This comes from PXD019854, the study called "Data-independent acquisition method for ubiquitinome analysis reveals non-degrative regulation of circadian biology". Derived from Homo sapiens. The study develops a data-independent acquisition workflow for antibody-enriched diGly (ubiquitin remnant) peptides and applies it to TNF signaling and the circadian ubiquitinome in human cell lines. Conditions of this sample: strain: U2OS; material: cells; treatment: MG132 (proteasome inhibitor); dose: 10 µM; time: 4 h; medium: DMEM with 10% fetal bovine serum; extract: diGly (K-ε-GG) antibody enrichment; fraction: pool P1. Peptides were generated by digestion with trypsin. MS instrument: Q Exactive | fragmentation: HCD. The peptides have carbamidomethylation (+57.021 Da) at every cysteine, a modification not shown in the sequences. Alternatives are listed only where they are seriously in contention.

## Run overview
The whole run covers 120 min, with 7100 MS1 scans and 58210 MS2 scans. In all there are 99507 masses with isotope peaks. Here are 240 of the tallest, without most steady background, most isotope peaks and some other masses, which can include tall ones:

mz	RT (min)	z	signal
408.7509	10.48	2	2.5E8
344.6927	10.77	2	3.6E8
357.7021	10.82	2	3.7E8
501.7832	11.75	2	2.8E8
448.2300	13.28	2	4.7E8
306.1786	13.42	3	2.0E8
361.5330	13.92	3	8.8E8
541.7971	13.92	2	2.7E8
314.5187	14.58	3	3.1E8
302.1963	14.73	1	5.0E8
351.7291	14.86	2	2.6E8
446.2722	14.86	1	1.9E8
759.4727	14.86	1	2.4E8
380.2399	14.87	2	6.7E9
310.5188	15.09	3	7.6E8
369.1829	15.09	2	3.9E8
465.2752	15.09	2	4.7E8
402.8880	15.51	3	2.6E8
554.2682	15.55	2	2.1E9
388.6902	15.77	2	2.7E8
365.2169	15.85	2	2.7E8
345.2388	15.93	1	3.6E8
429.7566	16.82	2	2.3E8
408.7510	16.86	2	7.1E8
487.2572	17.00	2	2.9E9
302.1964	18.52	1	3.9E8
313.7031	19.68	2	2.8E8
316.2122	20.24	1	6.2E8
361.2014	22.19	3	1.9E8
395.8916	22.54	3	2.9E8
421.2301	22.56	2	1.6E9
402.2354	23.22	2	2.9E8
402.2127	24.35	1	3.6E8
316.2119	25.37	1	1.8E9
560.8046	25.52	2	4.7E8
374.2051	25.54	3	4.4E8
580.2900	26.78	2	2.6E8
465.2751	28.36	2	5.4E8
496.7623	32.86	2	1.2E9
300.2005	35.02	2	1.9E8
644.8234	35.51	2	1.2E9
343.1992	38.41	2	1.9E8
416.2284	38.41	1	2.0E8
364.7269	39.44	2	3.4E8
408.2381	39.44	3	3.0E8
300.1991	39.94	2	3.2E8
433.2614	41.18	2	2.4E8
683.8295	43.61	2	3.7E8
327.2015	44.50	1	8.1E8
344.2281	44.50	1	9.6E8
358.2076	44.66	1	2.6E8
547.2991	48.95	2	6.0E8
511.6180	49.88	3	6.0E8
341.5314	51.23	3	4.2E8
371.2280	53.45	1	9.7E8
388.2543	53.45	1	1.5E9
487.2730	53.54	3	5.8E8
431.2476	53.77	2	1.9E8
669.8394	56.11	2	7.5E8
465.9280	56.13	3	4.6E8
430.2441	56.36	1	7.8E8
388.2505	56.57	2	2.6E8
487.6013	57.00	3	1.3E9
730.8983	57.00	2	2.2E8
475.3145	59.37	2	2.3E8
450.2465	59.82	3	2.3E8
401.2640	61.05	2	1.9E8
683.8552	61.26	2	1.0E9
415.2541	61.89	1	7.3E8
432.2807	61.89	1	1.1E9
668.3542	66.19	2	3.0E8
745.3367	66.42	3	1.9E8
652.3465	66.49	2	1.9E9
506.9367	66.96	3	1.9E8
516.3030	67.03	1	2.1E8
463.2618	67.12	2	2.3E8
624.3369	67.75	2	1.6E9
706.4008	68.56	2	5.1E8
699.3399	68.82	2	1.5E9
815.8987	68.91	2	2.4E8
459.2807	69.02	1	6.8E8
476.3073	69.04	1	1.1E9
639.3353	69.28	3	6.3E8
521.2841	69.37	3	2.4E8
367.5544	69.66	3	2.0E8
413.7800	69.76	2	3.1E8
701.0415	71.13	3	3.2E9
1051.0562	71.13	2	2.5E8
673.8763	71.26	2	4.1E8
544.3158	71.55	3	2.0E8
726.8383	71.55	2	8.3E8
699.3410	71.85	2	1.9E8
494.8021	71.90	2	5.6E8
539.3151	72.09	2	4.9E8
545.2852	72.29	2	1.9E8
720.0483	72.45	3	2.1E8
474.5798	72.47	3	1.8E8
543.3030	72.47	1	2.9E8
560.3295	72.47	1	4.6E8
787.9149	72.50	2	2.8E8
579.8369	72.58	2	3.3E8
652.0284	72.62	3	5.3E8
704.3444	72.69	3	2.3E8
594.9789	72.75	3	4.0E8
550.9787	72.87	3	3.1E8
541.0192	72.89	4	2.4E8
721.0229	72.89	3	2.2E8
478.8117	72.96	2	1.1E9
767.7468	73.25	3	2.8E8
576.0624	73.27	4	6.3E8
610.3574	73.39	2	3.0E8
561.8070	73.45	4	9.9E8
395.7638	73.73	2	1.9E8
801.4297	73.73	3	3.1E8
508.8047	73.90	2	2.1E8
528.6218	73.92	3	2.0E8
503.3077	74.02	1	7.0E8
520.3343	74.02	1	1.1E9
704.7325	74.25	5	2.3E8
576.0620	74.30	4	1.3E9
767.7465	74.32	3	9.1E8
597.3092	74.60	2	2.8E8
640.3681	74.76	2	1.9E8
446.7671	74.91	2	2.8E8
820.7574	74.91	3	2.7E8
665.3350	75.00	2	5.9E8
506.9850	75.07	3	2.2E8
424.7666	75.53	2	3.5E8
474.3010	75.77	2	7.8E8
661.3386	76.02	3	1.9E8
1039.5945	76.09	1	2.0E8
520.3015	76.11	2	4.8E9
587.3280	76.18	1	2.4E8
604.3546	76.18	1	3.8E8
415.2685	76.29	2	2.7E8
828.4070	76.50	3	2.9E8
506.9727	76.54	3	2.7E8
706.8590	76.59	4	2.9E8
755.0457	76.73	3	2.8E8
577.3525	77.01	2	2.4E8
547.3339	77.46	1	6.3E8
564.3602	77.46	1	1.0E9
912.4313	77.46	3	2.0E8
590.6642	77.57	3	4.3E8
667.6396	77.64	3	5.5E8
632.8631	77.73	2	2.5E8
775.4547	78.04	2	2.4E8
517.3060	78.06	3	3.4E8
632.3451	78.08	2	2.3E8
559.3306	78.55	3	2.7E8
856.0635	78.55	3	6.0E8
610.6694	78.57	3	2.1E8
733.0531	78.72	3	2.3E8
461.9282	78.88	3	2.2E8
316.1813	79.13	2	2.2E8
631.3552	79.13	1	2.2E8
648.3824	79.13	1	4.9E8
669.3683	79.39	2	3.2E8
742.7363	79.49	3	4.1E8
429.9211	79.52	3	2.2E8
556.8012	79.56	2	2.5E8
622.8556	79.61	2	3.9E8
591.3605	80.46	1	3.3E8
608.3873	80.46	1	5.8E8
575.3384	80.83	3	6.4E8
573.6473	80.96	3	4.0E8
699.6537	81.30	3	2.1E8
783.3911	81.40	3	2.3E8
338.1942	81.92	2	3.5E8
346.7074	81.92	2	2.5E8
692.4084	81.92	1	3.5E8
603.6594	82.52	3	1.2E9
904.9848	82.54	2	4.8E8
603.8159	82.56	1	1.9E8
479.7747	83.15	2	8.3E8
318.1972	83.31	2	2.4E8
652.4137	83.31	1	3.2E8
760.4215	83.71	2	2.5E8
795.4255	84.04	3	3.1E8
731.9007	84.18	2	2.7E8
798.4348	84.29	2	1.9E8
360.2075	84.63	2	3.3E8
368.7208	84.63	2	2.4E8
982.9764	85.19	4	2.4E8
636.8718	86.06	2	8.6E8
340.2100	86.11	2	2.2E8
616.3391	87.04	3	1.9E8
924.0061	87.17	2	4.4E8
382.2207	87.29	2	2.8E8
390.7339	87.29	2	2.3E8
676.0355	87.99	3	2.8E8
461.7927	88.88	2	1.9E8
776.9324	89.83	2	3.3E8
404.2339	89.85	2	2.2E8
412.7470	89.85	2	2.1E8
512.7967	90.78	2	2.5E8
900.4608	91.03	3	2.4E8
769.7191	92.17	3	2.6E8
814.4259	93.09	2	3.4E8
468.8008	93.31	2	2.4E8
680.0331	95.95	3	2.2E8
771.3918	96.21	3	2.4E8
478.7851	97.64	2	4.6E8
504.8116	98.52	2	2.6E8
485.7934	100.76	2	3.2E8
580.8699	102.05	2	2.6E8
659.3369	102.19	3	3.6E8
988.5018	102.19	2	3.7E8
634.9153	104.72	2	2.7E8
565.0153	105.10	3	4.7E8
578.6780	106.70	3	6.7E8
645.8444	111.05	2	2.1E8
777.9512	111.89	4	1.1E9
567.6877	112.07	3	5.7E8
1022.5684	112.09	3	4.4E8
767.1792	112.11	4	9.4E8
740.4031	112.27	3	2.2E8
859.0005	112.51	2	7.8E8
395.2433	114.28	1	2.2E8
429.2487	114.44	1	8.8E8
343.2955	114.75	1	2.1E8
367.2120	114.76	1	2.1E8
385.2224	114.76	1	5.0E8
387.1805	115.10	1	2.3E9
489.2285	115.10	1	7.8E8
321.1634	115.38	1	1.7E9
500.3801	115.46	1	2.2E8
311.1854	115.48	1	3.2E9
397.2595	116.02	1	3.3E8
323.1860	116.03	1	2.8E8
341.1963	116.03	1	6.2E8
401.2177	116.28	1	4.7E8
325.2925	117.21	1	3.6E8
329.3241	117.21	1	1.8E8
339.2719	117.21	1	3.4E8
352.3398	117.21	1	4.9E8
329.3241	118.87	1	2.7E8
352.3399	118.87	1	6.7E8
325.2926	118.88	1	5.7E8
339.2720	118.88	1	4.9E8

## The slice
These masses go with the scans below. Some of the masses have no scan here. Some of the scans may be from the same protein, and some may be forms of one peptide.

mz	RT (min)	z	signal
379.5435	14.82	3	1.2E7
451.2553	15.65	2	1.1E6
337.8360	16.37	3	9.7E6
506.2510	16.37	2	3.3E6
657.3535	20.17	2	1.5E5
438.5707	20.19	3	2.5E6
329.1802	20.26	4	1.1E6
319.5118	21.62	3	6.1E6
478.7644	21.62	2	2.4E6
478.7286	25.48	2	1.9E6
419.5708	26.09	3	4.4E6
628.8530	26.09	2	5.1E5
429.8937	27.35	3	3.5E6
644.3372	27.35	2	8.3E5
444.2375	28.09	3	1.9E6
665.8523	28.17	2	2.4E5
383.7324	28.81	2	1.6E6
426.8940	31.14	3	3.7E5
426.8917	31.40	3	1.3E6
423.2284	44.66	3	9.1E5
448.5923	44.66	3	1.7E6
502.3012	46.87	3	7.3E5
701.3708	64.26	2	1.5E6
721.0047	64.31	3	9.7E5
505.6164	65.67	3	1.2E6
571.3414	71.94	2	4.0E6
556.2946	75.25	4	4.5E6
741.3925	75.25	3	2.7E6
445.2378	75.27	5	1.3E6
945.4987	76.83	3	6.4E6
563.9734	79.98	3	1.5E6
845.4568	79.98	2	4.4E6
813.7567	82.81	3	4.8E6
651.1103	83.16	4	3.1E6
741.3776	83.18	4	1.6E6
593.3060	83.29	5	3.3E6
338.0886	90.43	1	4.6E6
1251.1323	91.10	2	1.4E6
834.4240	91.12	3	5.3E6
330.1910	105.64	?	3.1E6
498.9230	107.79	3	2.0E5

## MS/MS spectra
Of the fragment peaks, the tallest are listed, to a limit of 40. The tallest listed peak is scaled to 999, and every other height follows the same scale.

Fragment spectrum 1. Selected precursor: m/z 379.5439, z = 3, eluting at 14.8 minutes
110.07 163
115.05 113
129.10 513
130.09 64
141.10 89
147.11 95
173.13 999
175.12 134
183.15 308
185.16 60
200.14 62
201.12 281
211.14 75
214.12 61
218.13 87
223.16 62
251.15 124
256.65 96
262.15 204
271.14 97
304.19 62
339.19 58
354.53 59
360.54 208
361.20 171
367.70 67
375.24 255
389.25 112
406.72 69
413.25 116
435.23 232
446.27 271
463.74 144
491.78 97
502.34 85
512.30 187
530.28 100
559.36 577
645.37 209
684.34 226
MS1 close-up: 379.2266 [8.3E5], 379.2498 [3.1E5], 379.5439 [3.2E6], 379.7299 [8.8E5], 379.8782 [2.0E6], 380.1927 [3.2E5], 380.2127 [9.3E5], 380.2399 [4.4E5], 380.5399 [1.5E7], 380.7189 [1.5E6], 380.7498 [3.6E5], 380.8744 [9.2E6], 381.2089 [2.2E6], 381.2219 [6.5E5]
Putative IDs: {"PLK[GG]GDHLSR": "99%"}
Peak labels: 110.07 [immonium H] | 175.12 [y_1] | 183.15 [a_2] | 211.14 [b_2] | 256.65 [y_4++] | 262.15 [y_2] | 375.24 [y_3] | 413.25 [int(LK[GG]G)] | 463.74 [y_7++] | 512.30 [y_4] | 684.34 [y_6]

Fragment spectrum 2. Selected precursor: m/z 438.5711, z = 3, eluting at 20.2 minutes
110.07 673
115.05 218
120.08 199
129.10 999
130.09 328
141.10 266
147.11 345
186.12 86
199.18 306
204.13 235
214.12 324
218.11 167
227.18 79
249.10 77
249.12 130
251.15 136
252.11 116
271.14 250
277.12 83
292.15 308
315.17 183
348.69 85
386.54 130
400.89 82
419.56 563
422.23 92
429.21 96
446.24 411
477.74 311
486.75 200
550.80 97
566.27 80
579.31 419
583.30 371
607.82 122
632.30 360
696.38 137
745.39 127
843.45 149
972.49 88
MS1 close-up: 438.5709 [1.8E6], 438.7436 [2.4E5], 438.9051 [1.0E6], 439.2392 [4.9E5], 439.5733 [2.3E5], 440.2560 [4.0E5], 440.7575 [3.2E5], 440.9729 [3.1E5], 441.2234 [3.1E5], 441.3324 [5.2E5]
Putative IDs: {"VK[GG]EFLHNQGK": "99%"}
Peak labels: 110.07 [immonium H] | 120.08 [immonium F] | 129.10 [y_1-H2O] | 130.09 [y_1-NH3] | 147.11 [y_1] | 186.12 [y_2-H2O] | 204.13 [y_2] | 249.12 [int(EF-CO)] | 251.15 [int(LH)] | 252.11 [int(HN)] | 277.12 [int(EF)] | 292.15 [y_5++] | 315.17 [y_3-NH3] | 348.69 [y_6++] | 422.23 [y_7++] | 429.21 [y_4-NH3] | 446.24 [y_4] | 477.74 [y_8-H2O++] | 486.75 [y_8++] | 566.27 [y_5-NH3] | 583.30 [y_5] | 607.82 [y_9++] | 696.38 [y_6] | 843.45 [y_7] | 972.49 [y_8]

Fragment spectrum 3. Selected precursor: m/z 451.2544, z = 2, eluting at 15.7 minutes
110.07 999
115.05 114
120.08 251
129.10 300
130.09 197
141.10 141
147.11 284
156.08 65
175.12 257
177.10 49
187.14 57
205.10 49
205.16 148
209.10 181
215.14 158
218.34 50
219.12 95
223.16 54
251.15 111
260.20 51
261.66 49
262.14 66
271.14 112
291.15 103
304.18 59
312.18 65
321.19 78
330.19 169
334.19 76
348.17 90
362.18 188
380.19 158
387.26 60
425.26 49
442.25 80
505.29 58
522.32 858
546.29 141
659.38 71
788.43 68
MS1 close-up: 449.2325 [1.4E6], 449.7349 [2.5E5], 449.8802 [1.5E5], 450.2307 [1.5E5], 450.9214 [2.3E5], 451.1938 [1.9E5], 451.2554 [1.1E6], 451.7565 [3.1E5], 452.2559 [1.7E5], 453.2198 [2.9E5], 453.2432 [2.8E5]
Putative IDs: {"ELHPLHR": "95%"}
Peak labels: 110.07 [immonium H] | 175.12 [y_1] | 215.14 [a_2] | 223.16 [int(LH-CO)] | 251.15 [int(LH)] | 261.66 [y_4++] | 312.18 [y_2] | 330.19 [y_5++] | 362.18 [b_3-H2O] | 380.19 [b_3] | 425.26 [y_3] | 442.25 [precursor-H2O++] | 505.29 [y_4-NH3] | 522.32 [y_4] | 659.38 [y_5]

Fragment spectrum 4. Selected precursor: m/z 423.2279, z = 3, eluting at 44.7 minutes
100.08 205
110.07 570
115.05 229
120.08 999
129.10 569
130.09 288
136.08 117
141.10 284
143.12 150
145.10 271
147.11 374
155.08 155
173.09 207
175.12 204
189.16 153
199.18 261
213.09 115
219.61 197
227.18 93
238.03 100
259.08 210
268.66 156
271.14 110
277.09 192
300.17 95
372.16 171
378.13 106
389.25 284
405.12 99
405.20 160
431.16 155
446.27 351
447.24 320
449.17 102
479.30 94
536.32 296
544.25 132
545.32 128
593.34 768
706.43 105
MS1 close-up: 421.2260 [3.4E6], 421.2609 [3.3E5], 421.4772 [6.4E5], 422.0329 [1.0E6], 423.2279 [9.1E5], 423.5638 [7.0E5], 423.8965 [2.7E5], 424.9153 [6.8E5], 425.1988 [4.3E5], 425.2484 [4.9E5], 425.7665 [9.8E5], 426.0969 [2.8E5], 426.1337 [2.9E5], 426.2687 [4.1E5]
Putative IDs: {"ATEM[Oxidation]LIFGK[GG]K": "95%"}
Peak labels: 120.08 [immonium F] | 129.10 [y_1-H2O] | 130.09 [y_1-NH3] | 145.10 [a_2] | 147.11 [y_1] | 155.08 [b_2-H2O] | 173.09 [b_2] | 199.18 [int(LI-CO)] | 227.18 [int(LI)] | 259.08 [int(EM[Oxidation]-H2O)] | 277.09 [int(EM[Oxidation])] | 300.17 [int(GK[GG])] | 378.13 [int(TEM[Oxidation])] | 389.25 [y_2] | 431.16 [b_4-H2O] | 446.27 [y_3] | 447.24 [int(FGK[GG])] | 449.17 [b_4] | 544.25 [b_5-H2O] | 593.34 [y_4] | 706.43 [y_5]

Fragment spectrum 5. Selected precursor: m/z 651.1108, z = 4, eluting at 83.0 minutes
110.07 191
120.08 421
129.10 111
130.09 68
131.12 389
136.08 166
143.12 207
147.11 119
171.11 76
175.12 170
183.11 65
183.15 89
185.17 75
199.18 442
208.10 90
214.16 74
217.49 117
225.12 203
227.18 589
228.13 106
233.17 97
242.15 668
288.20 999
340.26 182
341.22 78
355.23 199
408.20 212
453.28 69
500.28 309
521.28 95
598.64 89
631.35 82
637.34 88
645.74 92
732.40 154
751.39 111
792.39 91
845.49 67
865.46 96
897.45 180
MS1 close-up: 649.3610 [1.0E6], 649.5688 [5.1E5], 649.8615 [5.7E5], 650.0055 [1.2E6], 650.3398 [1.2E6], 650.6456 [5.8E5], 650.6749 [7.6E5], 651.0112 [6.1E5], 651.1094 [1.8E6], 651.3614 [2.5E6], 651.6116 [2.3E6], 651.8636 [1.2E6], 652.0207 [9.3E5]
Putative IDs: {"LQLLLLNPLK[GG]EM[Oxidation]SNINHPDIR": "90%"}
Peak labels: 110.07 [immonium H] | 175.12 [y_1] | 199.18 [int(LL-CO)] | 214.16 [a_2] | 225.12 [b_2-NH3] | 227.18 [int(LL)] | 228.13 [int(LN)] | 242.15 [b_2] | 288.20 [y_2] | 340.26 [int(LLL)] | 341.22 [int(LLN)] | 355.23 [b_3] | 453.28 [int(PLK[GG])] | 500.28 [y_4] | 598.64 [y_14+++] | 637.34 [y_5] | 751.39 [y_6] | 792.39 [y_12++] | 865.46 [y_14-CH4SO++] | 897.45 [y_14++]

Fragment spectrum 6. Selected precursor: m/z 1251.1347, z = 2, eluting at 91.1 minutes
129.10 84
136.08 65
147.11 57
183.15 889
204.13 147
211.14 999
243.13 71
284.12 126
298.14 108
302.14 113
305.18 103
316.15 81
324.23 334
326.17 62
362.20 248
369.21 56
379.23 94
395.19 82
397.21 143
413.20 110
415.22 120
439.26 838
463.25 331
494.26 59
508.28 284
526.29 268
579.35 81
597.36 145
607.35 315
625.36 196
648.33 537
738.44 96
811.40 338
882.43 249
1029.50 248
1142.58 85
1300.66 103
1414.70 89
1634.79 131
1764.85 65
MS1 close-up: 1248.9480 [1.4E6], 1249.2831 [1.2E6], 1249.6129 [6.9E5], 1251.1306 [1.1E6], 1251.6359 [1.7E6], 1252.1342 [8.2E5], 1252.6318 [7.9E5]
Putative IDs: {"PIIDSVLEGYNGTIFAYGQTGTGK": "99%"}
Peak labels: 129.10 [y_1-H2O] | 136.08 [immonium Y] | 147.11 [y_1] | 183.15 [a_2] | 204.13 [y_2] | 211.14 [b_2] | 243.13 [int(LE)] | 284.12 [int(DSV-H2O)] | 298.14 [int(IDS-H2O)] | 302.14 [int(DSV)] | 305.18 [y_3] | 316.15 [int(IDS)] | 324.23 [b_3] | 362.20 [y_4] | 415.22 [int(IDSV)] | 439.26 [b_4] | 463.25 [y_5] | 508.28 [b_5-H2O] | 526.29 [b_5] | 597.36 [a_6] | 607.35 [b_6-H2O] | 625.36 [b_6] | 648.33 [y_7] | 738.44 [b_7] | 811.40 [y_8] | 882.43 [y_9] | 1029.50 [y_10] | 1142.58 [y_11] | 1300.66 [y_13] | 1414.70 [y_14] | 1634.79 [y_16]

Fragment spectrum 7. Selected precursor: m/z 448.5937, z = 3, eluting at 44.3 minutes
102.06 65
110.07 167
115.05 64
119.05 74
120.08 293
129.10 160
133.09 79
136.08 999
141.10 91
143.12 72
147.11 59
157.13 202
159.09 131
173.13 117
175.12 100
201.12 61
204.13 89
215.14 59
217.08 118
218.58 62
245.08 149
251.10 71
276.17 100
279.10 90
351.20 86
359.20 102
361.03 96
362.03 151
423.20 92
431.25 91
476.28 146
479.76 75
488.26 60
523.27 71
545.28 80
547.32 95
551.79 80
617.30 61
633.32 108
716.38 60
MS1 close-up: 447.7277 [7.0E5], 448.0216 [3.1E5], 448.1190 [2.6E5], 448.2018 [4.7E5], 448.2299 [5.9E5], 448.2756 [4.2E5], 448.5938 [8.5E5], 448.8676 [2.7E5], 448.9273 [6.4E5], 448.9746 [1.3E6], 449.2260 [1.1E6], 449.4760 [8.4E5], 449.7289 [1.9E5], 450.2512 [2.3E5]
Putative IDs: {"AIK[GG]IEQASLTR": "90%"}
Peak labels: 102.06 [immonium E] | 157.13 [a_2] | 175.12 [y_1] | 276.17 [y_2] | 476.28 [y_4] | 547.32 [y_5]

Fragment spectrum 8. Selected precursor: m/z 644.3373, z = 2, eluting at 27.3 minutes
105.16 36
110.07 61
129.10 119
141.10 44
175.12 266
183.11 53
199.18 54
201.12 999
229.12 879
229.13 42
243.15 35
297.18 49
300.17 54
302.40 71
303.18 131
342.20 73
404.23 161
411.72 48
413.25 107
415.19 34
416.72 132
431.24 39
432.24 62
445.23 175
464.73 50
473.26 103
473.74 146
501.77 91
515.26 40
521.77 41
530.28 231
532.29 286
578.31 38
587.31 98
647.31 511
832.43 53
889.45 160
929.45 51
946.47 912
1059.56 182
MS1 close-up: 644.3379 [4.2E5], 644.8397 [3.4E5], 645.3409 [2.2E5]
Putative IDs: {"DLLGK[GG]DQTQR": "99%"}
Peak labels: 175.12 [y_1] | 201.12 [a_2] | 229.12 [b_2] | 300.17 [int(GK[GG])] | 303.18 [y_2] | 342.20 [b_3] | 404.23 [y_3] | 413.25 [int(LGK[GG])] | 415.19 [int(GK[GG]D)] | 445.23 [y_6++] | 464.73 [y_7-H2O++] | 473.74 [y_7++] | 515.26 [y_4-NH3] | 521.77 [y_8-NH3++] | 530.28 [y_8++] | 532.29 [y_4] | 578.31 [y_9-NH3++] | 647.31 [y_5] | 889.45 [y_6] | 929.45 [y_7-NH3] | 946.47 [y_7] | 1059.56 [y_8]

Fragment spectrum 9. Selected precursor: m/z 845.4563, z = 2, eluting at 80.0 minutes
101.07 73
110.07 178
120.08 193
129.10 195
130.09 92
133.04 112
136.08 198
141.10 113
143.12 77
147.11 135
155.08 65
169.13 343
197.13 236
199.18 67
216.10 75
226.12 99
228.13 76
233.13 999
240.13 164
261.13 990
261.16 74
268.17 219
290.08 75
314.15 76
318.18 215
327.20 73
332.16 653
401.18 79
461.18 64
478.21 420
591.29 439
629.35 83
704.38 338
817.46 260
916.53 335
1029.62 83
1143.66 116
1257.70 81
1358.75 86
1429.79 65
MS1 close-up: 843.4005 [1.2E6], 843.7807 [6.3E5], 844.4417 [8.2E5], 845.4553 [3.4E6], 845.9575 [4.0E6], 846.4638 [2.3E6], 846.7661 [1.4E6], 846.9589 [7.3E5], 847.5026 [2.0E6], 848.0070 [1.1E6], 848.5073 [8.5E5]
Putative IDs: {"M[Oxidation]LASQNIVIILCGNK": "99%"}
Peak labels: 101.07 [immonium Q] | 129.10 [y_1-H2O] | 130.09 [y_1-NH3] | 133.04 [immonium C(cam)] | 147.11 [y_1] | 197.13 [b_2-CH4SO] | 216.10 [int(SQ)] | 228.13 [int(NI)] | 233.13 [a_2] | 261.13 [b_2] | 261.16 [y_2] | 268.17 [b_3-CH4SO] | 314.15 [b_3-H2O] | 318.18 [y_3] | 327.20 [int(NIV)] | 332.16 [b_3] | 401.18 [b_4-H2O] | 461.18 [y_4-NH3] | 478.21 [y_4] | 591.29 [y_5] | 704.38 [y_6] | 817.46 [y_7] | 916.53 [y_8] | 1029.62 [y_9] | 1143.66 [y_10] | 1358.75 [y_12] | 1429.79 [y_13]

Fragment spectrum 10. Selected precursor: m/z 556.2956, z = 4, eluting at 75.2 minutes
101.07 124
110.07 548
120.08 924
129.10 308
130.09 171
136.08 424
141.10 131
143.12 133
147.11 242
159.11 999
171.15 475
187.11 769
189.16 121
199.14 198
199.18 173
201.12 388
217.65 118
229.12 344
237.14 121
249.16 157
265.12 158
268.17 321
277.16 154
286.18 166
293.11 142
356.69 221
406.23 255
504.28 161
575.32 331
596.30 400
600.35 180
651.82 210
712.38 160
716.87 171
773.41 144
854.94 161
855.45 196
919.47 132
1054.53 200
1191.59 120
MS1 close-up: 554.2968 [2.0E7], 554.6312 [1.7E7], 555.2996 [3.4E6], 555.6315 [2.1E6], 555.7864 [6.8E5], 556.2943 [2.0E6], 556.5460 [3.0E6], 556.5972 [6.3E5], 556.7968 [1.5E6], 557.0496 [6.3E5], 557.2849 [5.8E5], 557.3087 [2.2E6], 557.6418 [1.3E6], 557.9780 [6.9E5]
Putative IDs: {"VSVVEYLLQHGADVHAK[GG]DK": "99%"}
Peak labels: 101.07 [immonium Q] | 110.07 [immonium H] | 129.10 [y_1-H2O] | 130.09 [y_1-NH3] | 136.08 [immonium Y] | 147.11 [y_1] | 159.11 [a_2] | 171.15 [int(VV-CO)] | 187.11 [b_2] | 199.14 [int(VV)] | 201.12 [int(VE-CO)] | 229.12 [int(VE)] | 237.14 [int(VH)] | 249.16 [int(YL-CO)] | 265.12 [int(EY-CO)] | 268.17 [b_3-H2O] | 277.16 [int(YL)] | 286.18 [b_3] | 293.11 [int(EY)] | 356.69 [y_5++] | 406.23 [y_6++] | 504.28 [y_3] | 575.32 [y_4] | 596.30 [y_10++] | 651.82 [y_11-NH3++] | 712.38 [y_5] | 716.87 [y_12++] | 773.41 [y_13++] | 854.94 [y_14++] | 855.45 [y_14++ iso1] | 919.47 [y_15++] | 1054.53 [y_9] | 1191.59 [y_10]

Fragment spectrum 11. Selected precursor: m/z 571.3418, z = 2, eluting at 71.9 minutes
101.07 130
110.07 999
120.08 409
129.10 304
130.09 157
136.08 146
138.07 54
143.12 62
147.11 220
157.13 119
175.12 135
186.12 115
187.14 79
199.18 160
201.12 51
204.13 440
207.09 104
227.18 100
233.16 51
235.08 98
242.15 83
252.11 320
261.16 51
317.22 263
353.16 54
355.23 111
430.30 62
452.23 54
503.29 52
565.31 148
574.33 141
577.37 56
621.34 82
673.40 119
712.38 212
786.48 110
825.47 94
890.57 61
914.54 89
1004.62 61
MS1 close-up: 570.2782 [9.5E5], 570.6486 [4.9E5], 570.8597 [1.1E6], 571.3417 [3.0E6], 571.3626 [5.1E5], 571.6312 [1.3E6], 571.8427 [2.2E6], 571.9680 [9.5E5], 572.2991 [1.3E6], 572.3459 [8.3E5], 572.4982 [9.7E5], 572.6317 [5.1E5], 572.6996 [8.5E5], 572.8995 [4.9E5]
Putative IDs: {"HNTVIFILGK": "99%"}
Peak labels: 110.07 [immonium H] | 120.08 [immonium F] | 129.10 [y_1-H2O] | 130.09 [y_1-NH3] | 147.11 [y_1] | 186.12 [y_2-H2O] | 199.18 [int(IL-CO)] | 201.12 [int(TV)] | 204.13 [y_2] | 227.18 [int(IL)] | 233.16 [int(IF-CO)] | 235.08 [b_2-NH3] | 252.11 [b_2] | 261.16 [int(IF)] | 317.22 [y_3] | 353.16 [b_3] | 430.30 [y_4] | 452.23 [b_4] | 565.31 [b_5] | 577.37 [y_5] | 712.38 [b_6] | 825.47 [b_7] | 890.57 [y_8] | 1004.62 [y_9]

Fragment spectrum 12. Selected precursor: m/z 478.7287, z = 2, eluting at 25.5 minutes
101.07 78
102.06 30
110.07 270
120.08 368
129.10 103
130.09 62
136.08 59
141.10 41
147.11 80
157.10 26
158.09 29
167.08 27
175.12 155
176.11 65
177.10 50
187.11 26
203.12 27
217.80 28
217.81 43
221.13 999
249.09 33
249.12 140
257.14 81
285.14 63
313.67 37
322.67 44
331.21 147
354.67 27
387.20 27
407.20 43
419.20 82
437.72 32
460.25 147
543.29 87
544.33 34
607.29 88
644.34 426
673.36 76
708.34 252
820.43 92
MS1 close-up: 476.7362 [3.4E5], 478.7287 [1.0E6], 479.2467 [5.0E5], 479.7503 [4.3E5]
Putative IDs: {"TFTM[Oxidation]EGVR": "99%"}
Peak labels: 102.06 [immonium E] | 120.08 [immonium F] | 129.10 [int(GV-CO)] | 157.10 [int(GV)] | 158.09 [y_1-NH3] | 175.12 [y_1] | 221.13 [a_2] | 249.09 [int(TM[Oxidation])] | 249.12 [b_2] | 322.67 [y_6-CH4SO++] | 331.21 [y_3] | 354.67 [y_6++] | 419.20 [y_7-H2O++] | 460.25 [y_4] | 543.29 [y_5-CH4SO] | 607.29 [y_5] | 644.34 [y_6-CH4SO] | 708.34 [y_6]

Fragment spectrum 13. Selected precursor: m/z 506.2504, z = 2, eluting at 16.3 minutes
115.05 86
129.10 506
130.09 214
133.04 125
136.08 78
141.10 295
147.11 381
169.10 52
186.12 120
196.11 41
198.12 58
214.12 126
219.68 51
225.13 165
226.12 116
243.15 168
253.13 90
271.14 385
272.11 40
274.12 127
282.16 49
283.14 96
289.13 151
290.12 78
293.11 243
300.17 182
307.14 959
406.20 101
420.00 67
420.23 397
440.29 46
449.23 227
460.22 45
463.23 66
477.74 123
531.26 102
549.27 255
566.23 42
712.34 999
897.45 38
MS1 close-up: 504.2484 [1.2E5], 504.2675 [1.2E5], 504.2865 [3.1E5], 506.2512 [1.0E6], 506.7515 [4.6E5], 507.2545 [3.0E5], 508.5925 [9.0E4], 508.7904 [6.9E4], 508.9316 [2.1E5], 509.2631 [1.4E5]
Putative IDs: {"GK[GG]YEICK": "99%"}
Peak labels: 129.10 [y_1-H2O] | 130.09 [y_1-NH3] | 133.04 [immonium C(cam)] | 136.08 [immonium Y] | 147.11 [y_1] | 274.12 [int(IC)] | 282.16 [b_2-H2O] | 283.14 [b_2-NH3] | 289.13 [y_2-H2O] | 290.12 [y_2-NH3] | 293.11 [int(YE)] | 300.17 [b_2] | 307.14 [y_2] | 406.20 [int(YEI)] | 420.23 [y_3] | 463.23 [b_3] | 477.74 [y_6++] | 531.26 [y_4-H2O] | 549.27 [y_4] | 566.23 [int(YEIC)] | 712.34 [y_5]

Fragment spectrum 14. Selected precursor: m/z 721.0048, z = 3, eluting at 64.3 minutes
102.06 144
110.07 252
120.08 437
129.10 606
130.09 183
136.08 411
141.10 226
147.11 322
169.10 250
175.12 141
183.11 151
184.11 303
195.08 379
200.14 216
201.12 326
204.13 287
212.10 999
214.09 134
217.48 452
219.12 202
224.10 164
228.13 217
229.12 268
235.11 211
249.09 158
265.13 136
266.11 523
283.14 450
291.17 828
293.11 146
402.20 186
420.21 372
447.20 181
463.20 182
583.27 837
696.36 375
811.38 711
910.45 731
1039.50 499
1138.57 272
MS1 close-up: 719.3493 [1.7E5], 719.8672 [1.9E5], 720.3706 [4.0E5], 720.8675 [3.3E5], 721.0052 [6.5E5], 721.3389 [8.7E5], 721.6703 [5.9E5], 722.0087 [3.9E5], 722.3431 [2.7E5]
Putative IDs: {"NPAFM[Oxidation]GK[GG]M[Oxidation]VEVDIYESGK": "99%"}
Peak labels: 102.06 [immonium E] | 120.08 [immonium F] | 129.10 [y_1-H2O] | 130.09 [y_1-NH3] | 136.08 [immonium Y] | 141.10 [int(PA-CO)] | 147.11 [y_1] | 169.10 [int(PA)] | 184.11 [a_2] | 195.08 [b_2-NH3] | 201.12 [int(VE-CO)] | 204.13 [y_2] | 212.10 [b_2] | 229.12 [int(VE)] | 265.13 [b_3-H2O] | 266.11 [b_3-NH3] | 283.14 [b_3] | 291.17 [y_3] | 293.11 [int(YE)] | 402.20 [y_4-H2O] | 420.21 [y_4] | 447.20 [int(M[Oxidation]GK[GG])] | 463.20 [int(PAFM[Oxidation])] | 583.27 [y_5] | 696.36 [y_6] | 811.38 [y_7] | 910.45 [y_8] | 1039.50 [y_9] | 1138.57 [y_10]

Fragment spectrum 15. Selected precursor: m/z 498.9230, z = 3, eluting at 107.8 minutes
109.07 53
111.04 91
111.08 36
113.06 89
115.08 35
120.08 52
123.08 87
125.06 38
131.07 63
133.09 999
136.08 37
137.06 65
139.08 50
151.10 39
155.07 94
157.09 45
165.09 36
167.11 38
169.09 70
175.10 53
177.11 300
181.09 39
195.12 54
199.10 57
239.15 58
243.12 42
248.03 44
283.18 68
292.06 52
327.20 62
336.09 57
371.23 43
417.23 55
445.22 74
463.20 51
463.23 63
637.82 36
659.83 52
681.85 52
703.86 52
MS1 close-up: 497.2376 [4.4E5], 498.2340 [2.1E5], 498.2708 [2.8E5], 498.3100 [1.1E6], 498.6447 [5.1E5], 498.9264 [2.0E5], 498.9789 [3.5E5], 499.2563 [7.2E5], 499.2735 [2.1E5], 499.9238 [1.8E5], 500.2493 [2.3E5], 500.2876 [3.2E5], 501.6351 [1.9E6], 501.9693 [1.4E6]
Putative IDs: no reliable match

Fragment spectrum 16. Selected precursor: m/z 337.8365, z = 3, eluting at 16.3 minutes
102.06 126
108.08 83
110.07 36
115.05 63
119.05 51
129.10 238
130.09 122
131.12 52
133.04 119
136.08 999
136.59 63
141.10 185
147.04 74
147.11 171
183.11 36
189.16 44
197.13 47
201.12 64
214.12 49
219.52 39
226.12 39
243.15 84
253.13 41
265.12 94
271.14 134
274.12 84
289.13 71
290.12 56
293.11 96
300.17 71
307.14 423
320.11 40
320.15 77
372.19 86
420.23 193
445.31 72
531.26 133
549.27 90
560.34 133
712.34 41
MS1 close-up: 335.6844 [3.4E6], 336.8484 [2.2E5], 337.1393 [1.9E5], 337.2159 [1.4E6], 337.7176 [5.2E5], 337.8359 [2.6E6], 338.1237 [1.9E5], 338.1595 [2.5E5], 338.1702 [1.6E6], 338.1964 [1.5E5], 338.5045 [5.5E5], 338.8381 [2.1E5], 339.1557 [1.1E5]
The same neutral mass as scan 13, at another charge and at about the same time. Recurring here: scan 13's b_2, y_1, y_2, y_3, y_4 and y_5.
Putative IDs: {"GK[GG]YEICK": "99%"}
Peak labels: 102.06 [immonium E] | 129.10 [y_1-H2O] | 130.09 [y_1-NH3] | 133.04 [immonium C(cam)] | 136.08 [immonium Y] | 147.11 [y_1] | 265.12 [int(YE-CO)] | 274.12 [int(IC)] | 289.13 [y_2-H2O] | 290.12 [y_2-NH3] | 293.11 [int(YE)] | 300.17 [b_2] | 307.14 [y_2] | 420.23 [y_3] | 531.26 [y_4-H2O] | 549.27 [y_4] | 712.34 [y_5]

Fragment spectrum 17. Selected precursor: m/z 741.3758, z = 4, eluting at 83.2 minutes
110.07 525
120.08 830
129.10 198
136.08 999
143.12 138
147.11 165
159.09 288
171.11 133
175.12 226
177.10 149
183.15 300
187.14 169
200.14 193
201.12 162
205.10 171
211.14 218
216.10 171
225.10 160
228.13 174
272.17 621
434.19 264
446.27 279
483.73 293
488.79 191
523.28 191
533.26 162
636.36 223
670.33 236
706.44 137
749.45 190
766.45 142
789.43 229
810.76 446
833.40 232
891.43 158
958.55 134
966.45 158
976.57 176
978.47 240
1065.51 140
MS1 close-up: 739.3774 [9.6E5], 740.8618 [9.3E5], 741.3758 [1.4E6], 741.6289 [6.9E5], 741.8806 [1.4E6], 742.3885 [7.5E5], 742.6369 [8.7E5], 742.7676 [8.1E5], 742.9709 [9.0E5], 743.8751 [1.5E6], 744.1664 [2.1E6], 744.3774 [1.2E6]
Putative IDs: {"LGM[Oxidation]TNPPYILEHLEEM[Oxidation]AK[GG]ILNHPR": "90%"}
Peak labels: 110.07 [immonium H] | 136.08 [immonium Y] | 143.12 [a_2] | 171.11 [b_2] | 175.12 [y_1] | 272.17 [y_2] | 523.28 [y_4] | 636.36 [y_5] | 749.45 [y_6] | 810.76 [y_19+++]

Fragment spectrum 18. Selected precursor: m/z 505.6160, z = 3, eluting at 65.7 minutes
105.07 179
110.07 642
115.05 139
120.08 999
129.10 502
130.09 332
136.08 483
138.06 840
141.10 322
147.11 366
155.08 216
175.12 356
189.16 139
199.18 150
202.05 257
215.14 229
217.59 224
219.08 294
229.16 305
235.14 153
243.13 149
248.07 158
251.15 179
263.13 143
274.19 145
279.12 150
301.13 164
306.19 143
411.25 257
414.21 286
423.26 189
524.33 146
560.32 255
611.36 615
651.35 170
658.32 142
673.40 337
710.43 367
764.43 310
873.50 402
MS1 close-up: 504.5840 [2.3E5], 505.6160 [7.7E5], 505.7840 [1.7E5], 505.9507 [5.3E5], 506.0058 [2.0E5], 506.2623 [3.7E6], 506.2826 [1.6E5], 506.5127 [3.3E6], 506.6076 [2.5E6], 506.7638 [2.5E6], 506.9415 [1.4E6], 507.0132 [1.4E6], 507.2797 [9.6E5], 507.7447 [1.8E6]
Putative IDs: {"K[GG]SDVNAIIHYLK": "90%"}
Peak labels: 110.07 [immonium H] | 129.10 [y_1-H2O] | 130.09 [y_1-NH3] | 136.08 [immonium Y] | 147.11 [y_1] | 414.21 [int(IHY)] | 423.26 [y_3] | 560.32 [y_4] | 658.32 [b_5] | 673.40 [y_5]

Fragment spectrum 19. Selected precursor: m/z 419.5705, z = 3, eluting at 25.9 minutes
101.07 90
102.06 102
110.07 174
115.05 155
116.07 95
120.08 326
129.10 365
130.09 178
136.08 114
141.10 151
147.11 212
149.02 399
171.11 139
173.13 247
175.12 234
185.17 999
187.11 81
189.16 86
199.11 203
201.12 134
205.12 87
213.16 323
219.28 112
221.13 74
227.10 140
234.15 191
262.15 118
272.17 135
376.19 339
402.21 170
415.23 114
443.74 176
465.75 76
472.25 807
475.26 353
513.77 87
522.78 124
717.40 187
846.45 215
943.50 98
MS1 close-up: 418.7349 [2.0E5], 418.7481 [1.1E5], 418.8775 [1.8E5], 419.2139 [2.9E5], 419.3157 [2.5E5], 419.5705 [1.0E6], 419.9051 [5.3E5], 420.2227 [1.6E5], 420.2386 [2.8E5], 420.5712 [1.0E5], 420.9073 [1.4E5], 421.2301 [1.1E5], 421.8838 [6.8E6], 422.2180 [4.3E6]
Putative IDs: {"LVTPEK[GG]VNSR": "99%"}
Peak labels: 102.06 [immonium E] | 171.11 [int(TP-CO)] | 173.13 [int(VT-CO)] | 175.12 [y_1] | 185.17 [a_2] | 199.11 [int(TP)] | 201.12 [int(VT)] | 213.16 [b_2] | 227.10 [int(PE)] | 262.15 [y_2] | 376.19 [y_3] | 472.25 [y_7++] | 475.26 [y_4] | 513.77 [y_8-H2O++] | 522.78 [y_8++] | 717.40 [y_5] | 846.45 [y_6] | 943.50 [y_7]

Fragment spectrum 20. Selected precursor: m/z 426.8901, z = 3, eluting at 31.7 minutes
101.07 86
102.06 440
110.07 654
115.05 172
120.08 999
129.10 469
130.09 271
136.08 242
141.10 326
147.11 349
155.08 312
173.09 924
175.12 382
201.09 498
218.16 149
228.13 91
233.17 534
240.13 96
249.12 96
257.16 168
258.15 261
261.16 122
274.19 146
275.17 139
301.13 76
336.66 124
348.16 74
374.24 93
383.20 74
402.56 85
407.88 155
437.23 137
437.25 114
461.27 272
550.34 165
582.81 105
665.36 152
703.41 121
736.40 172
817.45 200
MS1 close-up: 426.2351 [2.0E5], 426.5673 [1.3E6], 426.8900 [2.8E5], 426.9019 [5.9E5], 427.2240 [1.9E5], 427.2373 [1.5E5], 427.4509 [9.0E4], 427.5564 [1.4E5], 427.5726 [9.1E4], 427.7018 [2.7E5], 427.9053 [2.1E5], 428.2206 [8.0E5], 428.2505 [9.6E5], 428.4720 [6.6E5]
Putative IDs: {"K[GG]YHADLYVR": "99%"}
Peak labels: 110.07 [immonium H] | 136.08 [immonium Y] | 175.12 [y_1] | 257.16 [y_2-NH3] | 274.19 [y_2] | 437.23 [y_7++] | 437.25 [y_3] | 550.34 [y_4] | 665.36 [y_5] | 736.40 [y_6]

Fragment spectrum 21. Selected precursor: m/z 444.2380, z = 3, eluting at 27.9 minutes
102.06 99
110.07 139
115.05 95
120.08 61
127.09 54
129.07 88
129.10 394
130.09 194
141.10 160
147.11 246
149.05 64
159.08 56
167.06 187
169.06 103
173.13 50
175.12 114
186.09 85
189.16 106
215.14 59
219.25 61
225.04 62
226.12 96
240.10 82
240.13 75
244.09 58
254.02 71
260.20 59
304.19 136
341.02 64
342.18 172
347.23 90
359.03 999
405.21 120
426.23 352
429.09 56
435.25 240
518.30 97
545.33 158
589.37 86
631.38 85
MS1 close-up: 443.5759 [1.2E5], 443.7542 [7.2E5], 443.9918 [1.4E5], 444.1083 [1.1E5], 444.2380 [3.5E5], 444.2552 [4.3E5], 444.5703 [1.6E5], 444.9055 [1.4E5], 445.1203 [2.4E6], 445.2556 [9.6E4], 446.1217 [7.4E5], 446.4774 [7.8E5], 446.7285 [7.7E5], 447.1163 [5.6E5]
Putative IDs: {"GQNEEALK[GG]SLK": "90%"}
Peak labels: 102.06 [immonium E] | 129.10 [y_1-H2O] | 130.09 [y_1-NH3] | 147.11 [y_1] | 169.06 [b_2-NH3] | 186.09 [b_2] | 260.20 [y_2] | 347.23 [y_3] | 589.37 [y_4]

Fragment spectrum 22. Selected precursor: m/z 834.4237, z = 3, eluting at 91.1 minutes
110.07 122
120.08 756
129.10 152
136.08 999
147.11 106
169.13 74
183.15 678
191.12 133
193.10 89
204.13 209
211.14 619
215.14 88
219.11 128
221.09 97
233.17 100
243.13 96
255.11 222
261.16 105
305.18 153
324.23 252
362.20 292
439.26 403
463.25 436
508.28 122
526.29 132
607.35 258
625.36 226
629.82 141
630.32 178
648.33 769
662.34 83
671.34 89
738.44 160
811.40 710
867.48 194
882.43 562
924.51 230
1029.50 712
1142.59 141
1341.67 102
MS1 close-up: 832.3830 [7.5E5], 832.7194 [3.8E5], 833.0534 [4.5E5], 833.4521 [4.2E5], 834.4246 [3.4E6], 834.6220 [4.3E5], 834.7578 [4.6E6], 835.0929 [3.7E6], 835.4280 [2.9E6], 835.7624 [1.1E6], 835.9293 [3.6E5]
The same neutral mass as scan 6, at another charge and at about the same time. The peaks in common include that scan's y_3, y_4, y_5, y_7, y_8, y_9, y_10 and y_11.
Putative IDs: {"PIIDSVLEGYNGTIFAYGQTGTGK": "99%"}
Peak labels: 120.08 [immonium F] | 129.10 [y_1-H2O] | 136.08 [immonium Y] | 147.11 [y_1] | 183.15 [a_2] | 191.12 [int(FA-CO)] | 193.10 [int(GY-CO)] | 204.13 [y_2] | 211.14 [b_2] | 215.14 [int(TI)] | 219.11 [int(FA)] | 221.09 [int(GY)] | 233.17 [int(IF-CO)] | 243.13 [int(LE)] | 261.16 [int(IF)] | 305.18 [y_3] | 324.23 [b_3] | 362.20 [y_4] | 439.26 [b_4] | 463.25 [y_5] | 508.28 [b_5-H2O] | 526.29 [b_5] | 607.35 [b_6-H2O] | 625.36 [b_6] | 630.32 [y_7-H2O] | 648.33 [y_7] | 738.44 [b_7] | 811.40 [y_8] | 867.48 [b_8] | 882.43 [y_9] | 924.51 [b_9] | 1029.50 [y_10] | 1142.59 [y_11] | 1341.67 [b_13-H2O]

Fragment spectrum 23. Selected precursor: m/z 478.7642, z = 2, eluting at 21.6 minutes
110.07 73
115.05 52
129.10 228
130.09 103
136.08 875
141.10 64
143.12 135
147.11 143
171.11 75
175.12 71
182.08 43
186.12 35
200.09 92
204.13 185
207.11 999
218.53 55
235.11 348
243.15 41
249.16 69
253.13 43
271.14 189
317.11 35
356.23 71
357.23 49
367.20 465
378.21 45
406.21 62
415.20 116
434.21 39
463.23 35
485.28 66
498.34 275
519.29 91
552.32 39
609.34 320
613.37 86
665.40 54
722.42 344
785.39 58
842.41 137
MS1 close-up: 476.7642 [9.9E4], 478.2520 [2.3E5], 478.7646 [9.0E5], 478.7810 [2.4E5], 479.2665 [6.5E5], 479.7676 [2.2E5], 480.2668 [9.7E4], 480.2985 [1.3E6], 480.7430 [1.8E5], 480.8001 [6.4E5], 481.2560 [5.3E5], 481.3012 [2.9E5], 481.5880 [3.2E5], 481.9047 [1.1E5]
Putative IDs: {"AYLK[GG]YGK": "99%"}
Peak labels: 129.10 [y_1-H2O] | 130.09 [y_1-NH3] | 136.08 [immonium Y] | 147.11 [y_1] | 186.12 [y_2-H2O] | 204.13 [y_2] | 207.11 [a_2] | 235.11 [b_2] | 356.23 [int(LK[GG])] | 367.20 [y_3] | 378.21 [int(K[GG]Y-CO)] | 406.21 [int(K[GG]Y)] | 463.23 [int(K[GG]YG)] | 519.29 [int(YLK[GG])] | 609.34 [y_4] | 722.42 [y_5]

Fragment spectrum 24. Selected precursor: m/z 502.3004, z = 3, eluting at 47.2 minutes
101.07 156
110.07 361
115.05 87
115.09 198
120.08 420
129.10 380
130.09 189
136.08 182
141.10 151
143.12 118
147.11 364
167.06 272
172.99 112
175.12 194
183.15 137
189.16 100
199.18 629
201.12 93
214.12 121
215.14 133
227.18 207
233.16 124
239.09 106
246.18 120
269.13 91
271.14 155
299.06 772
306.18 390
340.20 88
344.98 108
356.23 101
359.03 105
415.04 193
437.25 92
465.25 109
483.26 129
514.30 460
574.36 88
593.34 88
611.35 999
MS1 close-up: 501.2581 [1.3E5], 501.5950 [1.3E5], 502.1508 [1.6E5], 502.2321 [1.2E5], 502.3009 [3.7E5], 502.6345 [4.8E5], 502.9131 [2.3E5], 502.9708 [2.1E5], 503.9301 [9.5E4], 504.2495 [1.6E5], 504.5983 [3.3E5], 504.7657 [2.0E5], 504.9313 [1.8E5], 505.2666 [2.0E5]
Putative IDs: {"ILQK[GG]SPLPPGNVK": "90%"}
Peak labels: 101.07 [immonium Q] | 129.10 [y_1-H2O] | 130.09 [y_1-NH3] | 147.11 [y_1] | 199.18 [a_2] | 227.18 [b_2] | 246.18 [y_2] | 269.13 [int(PGN)] | 271.14 [int(GNV)] | 306.18 [y_6++] | 465.25 [int(PPGNV)] | 514.30 [y_5] | 611.35 [y_6]

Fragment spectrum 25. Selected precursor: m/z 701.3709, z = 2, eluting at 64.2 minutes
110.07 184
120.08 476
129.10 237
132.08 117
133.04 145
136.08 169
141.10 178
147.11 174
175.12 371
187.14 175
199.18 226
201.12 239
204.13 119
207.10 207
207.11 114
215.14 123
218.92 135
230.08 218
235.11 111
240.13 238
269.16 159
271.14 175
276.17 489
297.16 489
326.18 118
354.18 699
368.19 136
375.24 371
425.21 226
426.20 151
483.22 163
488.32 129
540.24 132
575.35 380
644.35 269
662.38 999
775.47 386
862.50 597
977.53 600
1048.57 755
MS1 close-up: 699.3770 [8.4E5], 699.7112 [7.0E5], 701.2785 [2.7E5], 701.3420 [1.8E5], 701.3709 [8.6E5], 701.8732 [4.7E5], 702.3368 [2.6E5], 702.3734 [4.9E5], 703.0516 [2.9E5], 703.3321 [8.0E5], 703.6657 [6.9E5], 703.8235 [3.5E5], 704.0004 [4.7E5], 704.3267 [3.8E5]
Putative IDs: {"[Gln->pyro-Glu]-QK[GG]ADSLSSLVTR": "99%"}
Peak labels: 175.12 [y_1] | 201.12 [int(SL)] | 276.17 [y_2] | 326.18 [a_2] | 354.18 [b_2] | 375.24 [y_3] | 425.21 [b_3] | 488.32 [y_4] | 540.24 [b_4] | 575.35 [y_5] | 662.38 [y_6] | 775.47 [y_7] | 862.50 [y_8] | 977.53 [y_9] | 1048.57 [y_10]

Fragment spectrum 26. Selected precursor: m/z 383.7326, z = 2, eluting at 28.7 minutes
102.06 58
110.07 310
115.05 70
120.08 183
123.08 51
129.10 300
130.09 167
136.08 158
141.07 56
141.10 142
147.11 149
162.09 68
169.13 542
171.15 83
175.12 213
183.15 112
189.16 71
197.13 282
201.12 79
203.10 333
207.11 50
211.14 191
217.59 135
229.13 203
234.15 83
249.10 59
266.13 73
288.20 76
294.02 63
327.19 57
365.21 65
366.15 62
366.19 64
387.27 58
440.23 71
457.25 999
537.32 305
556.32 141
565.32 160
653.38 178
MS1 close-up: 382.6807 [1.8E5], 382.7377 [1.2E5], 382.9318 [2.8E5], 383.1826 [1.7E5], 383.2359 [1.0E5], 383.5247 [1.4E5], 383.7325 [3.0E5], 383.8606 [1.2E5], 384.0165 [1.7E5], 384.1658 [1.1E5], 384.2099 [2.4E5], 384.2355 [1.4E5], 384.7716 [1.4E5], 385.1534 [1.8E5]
Putative IDs: {"IPVPANR": "65%", "something else": "35%"}
Peak labels: 175.12 [y_1] | 183.15 [a_2] | 211.14 [b_2] | 229.13 [y_4++] | 327.19 [y_6++] | 440.23 [y_4-NH3] | 457.25 [y_4] | 556.32 [y_5] | 653.38 [y_6]

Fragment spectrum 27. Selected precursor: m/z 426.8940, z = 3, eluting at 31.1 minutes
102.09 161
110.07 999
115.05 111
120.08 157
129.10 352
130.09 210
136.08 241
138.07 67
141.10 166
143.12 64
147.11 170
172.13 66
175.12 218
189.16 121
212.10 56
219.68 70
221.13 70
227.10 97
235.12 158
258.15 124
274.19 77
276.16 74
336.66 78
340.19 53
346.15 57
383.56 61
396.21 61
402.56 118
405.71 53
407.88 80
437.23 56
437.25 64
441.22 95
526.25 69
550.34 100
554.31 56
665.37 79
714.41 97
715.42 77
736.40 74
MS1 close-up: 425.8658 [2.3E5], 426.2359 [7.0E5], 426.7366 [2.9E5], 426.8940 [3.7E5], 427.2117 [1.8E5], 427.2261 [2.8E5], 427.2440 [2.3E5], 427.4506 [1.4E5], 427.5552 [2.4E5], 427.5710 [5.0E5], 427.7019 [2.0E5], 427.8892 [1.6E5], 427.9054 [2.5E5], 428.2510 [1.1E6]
Same precursor as scan 20. Recurring here: that scan's y_1, y_2, y_3, y_4, y_5, y_6 and y_7++.
Putative IDs: {"K[GG]YHADLYVR": "99%"}
Peak labels: 110.07 [immonium H] | 136.08 [immonium Y] | 175.12 [y_1] | 274.19 [y_2] | 437.23 [y_7++] | 437.25 [y_3] | 550.34 [y_4] | 665.37 [y_5] | 736.40 [y_6]

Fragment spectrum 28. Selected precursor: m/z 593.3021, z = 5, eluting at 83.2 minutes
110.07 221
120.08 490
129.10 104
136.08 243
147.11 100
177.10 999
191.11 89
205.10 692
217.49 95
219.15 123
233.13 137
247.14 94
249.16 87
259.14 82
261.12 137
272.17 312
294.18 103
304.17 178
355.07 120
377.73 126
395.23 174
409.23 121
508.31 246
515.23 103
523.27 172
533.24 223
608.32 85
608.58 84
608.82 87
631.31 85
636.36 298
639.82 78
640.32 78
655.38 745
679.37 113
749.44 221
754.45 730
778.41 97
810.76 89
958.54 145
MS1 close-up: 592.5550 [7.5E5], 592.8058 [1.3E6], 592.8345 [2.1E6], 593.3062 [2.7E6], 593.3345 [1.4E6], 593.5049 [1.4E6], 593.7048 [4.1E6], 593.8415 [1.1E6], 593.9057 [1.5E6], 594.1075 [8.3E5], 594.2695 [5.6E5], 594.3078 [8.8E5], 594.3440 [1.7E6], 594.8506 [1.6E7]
Same neutral mass as scan 17, in a different charge state and at about the same time. Recurring here: scan 17's y_2, y_4, y_5, y_6 and y_19+++.
Putative IDs: {"LGM[Oxidation]TNPPYILEHLEEM[Oxidation]AK[GG]ILNHPR": "90%"}
Peak labels: 110.07 [immonium H] | 136.08 [immonium Y] | 272.17 [y_2] | 409.23 [y_3] | 515.23 [b_5-H2O] | 523.27 [y_4] | 533.24 [b_5] | 636.36 [y_5] | 749.44 [y_6] | 778.41 [y_18+++] | 810.76 [y_19+++]

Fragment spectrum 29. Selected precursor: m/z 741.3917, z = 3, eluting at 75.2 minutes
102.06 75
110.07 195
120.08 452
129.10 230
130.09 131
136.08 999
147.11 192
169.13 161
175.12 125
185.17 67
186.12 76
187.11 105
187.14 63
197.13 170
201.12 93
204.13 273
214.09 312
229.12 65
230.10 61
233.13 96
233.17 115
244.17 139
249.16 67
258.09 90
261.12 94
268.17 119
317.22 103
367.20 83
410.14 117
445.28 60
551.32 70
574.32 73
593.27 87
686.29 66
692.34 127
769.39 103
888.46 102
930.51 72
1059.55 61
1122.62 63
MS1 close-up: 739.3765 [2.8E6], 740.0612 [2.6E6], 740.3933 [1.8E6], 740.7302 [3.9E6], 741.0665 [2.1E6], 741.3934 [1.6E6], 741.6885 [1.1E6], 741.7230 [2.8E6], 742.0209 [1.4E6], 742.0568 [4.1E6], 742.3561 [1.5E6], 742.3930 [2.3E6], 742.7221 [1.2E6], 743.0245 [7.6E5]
Putative IDs: {"VSVVEYLLQHGADVHAK[GG]DK": "60%", "something else": "40%"}
Peak labels: 102.06 [immonium E] | 110.07 [immonium H] | 129.10 [y_1-H2O] | 130.09 [y_1-NH3] | 136.08 [immonium Y] | 147.11 [y_1] | 187.11 [b_2] | 268.17 [b_3-H2O]

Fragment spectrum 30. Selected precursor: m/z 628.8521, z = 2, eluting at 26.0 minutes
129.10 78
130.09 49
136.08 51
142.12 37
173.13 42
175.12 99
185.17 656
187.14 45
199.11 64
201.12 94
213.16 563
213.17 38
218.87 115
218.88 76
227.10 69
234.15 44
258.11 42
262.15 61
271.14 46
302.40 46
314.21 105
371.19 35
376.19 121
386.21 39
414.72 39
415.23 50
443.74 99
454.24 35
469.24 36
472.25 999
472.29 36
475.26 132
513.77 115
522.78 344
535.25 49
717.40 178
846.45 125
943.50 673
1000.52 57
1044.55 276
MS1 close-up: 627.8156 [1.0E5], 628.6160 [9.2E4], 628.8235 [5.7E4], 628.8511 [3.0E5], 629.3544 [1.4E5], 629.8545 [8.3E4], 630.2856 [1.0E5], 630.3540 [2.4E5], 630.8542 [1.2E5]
The same neutral mass as scan 19, in a different charge state and at about the same time. The peaks in common include scan 19's y_2, y_3, y_4, y_5, y_6, y_7, y_7++ and y_8++.
Putative IDs: {"LVTPEK[GG]VNSR": "99%"}
Peak labels: 173.13 [int(VT-CO)] | 175.12 [y_1] | 185.17 [a_2] | 199.11 [int(TP)] | 201.12 [int(VT)] | 213.16 [b_2] | 227.10 [int(PE)] | 262.15 [y_2] | 314.21 [b_3] | 376.19 [y_3] | 414.72 [y_6-H2O++] | 469.24 [int(PEK[GG])] | 472.25 [y_7++] | 475.26 [y_4] | 513.77 [y_8-H2O++] | 522.78 [y_8++] | 717.40 [y_5] | 846.45 [y_6] | 943.50 [y_7] | 1044.55 [y_8]

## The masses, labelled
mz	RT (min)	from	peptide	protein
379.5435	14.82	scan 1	PLK[GG]GDHLSR	PNO1
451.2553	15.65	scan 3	ELHPLHR	RPUSD2
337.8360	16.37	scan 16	GK[GG]YEICK	TNKS2 (or a close relative)
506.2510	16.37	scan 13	GK[GG]YEICK	TNKS2 (or a close relative)
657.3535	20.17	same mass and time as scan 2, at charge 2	VK[GG]EFLHNQGK	RNPEP
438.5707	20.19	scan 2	VK[GG]EFLHNQGK	RNPEP
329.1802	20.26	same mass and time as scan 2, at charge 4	VK[GG]EFLHNQGK	RNPEP
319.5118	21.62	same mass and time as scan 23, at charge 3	AYLK[GG]YGK	AGPAT4
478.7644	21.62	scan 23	AYLK[GG]YGK	AGPAT4
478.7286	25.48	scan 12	TFTM[Oxidation]EGVR	KIF3A
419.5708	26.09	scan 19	LVTPEK[GG]VNSR	TNKS2
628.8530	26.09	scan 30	LVTPEK[GG]VNSR	TNKS2
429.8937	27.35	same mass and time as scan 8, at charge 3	DLLGK[GG]DQTQR	KIF3A
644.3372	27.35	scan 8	DLLGK[GG]DQTQR	KIF3A
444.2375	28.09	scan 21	GQNEEALK[GG]SLK	IFIT1
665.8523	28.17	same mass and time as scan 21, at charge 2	GQNEEALK[GG]SLK	IFIT1
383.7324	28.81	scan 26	IPVPANR (uncertain)	PNO1, if the peptide is right
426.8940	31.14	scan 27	K[GG]YHADLYVR	AGPAT4
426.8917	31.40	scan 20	K[GG]YHADLYVR	AGPAT4
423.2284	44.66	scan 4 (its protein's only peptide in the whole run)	ATEM[Oxidation]LIFGK[GG]K	ECI2 (rests on one peptide)
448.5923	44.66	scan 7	AIK[GG]IEQASLTR	IFIT1
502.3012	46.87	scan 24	ILQK[GG]SPLPPGNVK	RNPEP
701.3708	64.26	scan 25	[Gln->pyro-Glu]-QK[GG]ADSLSSLVTR	LAMC2
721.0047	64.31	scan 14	NPAFM[Oxidation]GK[GG]M[Oxidation]VEVDIYESGK	CDKAL1
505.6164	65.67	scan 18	K[GG]SDVNAIIHYLK	IFIT1
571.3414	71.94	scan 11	HNTVIFILGK	RPUSD2
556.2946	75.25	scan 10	VSVVEYLLQHGADVHAK[GG]DK	TNKS2
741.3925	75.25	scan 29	VSVVEYLLQHGADVHAK[GG]DK (uncertain)	TNKS2, if the peptide is right
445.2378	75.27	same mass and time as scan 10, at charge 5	VSVVEYLLQHGADVHAK[GG]DK	TNKS2
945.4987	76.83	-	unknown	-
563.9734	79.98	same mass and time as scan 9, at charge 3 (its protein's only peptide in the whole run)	M[Oxidation]LASQNIVIILCGNK	RAB4A (rests on one peptide)
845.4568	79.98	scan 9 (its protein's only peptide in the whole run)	M[Oxidation]LASQNIVIILCGNK	RAB4A (rests on one peptide)
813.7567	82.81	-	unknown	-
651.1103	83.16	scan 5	LQLLLLNPLK[GG]EM[Oxidation]SNINHPDIR	MON2
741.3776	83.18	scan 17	LGM[Oxidation]TNPPYILEHLEEM[Oxidation]AK[GG]ILNHPR	CDKAL1
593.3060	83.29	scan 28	LGM[Oxidation]TNPPYILEHLEEM[Oxidation]AK[GG]ILNHPR	CDKAL1
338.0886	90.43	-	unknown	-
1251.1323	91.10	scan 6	PIIDSVLEGYNGTIFAYGQTGTGK	KIF3A
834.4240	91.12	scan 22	PIIDSVLEGYNGTIFAYGQTGTGK	KIF3A
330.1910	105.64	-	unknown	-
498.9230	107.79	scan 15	unknown	-

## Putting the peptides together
- Scans 2 and 24: 2 peptides of Aminopeptidase B (RNPEP, Q9H4A4). These scans cover residues 542-554 and 591-600 of its 650 residues.
- Scans 3 and 11: 2 peptides of Pseudouridylate synthase RPUSD2 (RPUSD2, Q8IZ73). These scans cover residues 251-260 and 266-272 of its 545 residues.
- Scans 6, 8, 12 and 22: 3 peptides of Kinesin-like protein KIF3A (KIF3A, Q9Y496). These scans cover residues 83-114 and 159-168 of its 699 residues.
- Scans 7, 18 and 21: 3 peptides of Antiviral innate immune response effector IFIT1 (IFIT1, P09914). These scans cover residues 66-76 and 393-415 of its 478 residues.
- Scans 10, 13, 16, 19 and 30: 3 peptides of Poly [ADP-ribose] polymerase tankyrase-2 (TNKS2, Q9H2K2). These scans cover residues 43-52, 539-557 and 603-609 of its 1166 residues. 1 of the peptides could also come from a close relative. Scan 29 may belong here too.
- Scans 14, 17 and 28: 2 peptides of Threonylcarbamoyladenosine tRNA methylthiotransferase (CDKAL1, Q5VV42). These scans cover residues 290-313 and 467-484 of its 579 residues.
- Scans 20, 23 and 27: 2 peptides of 1-acyl-sn-glycerol-3-phosphate acyltransferase delta (AGPAT4, Q9NRZ5). These scans cover residues 81-87 and 248-256 of its 378 residues.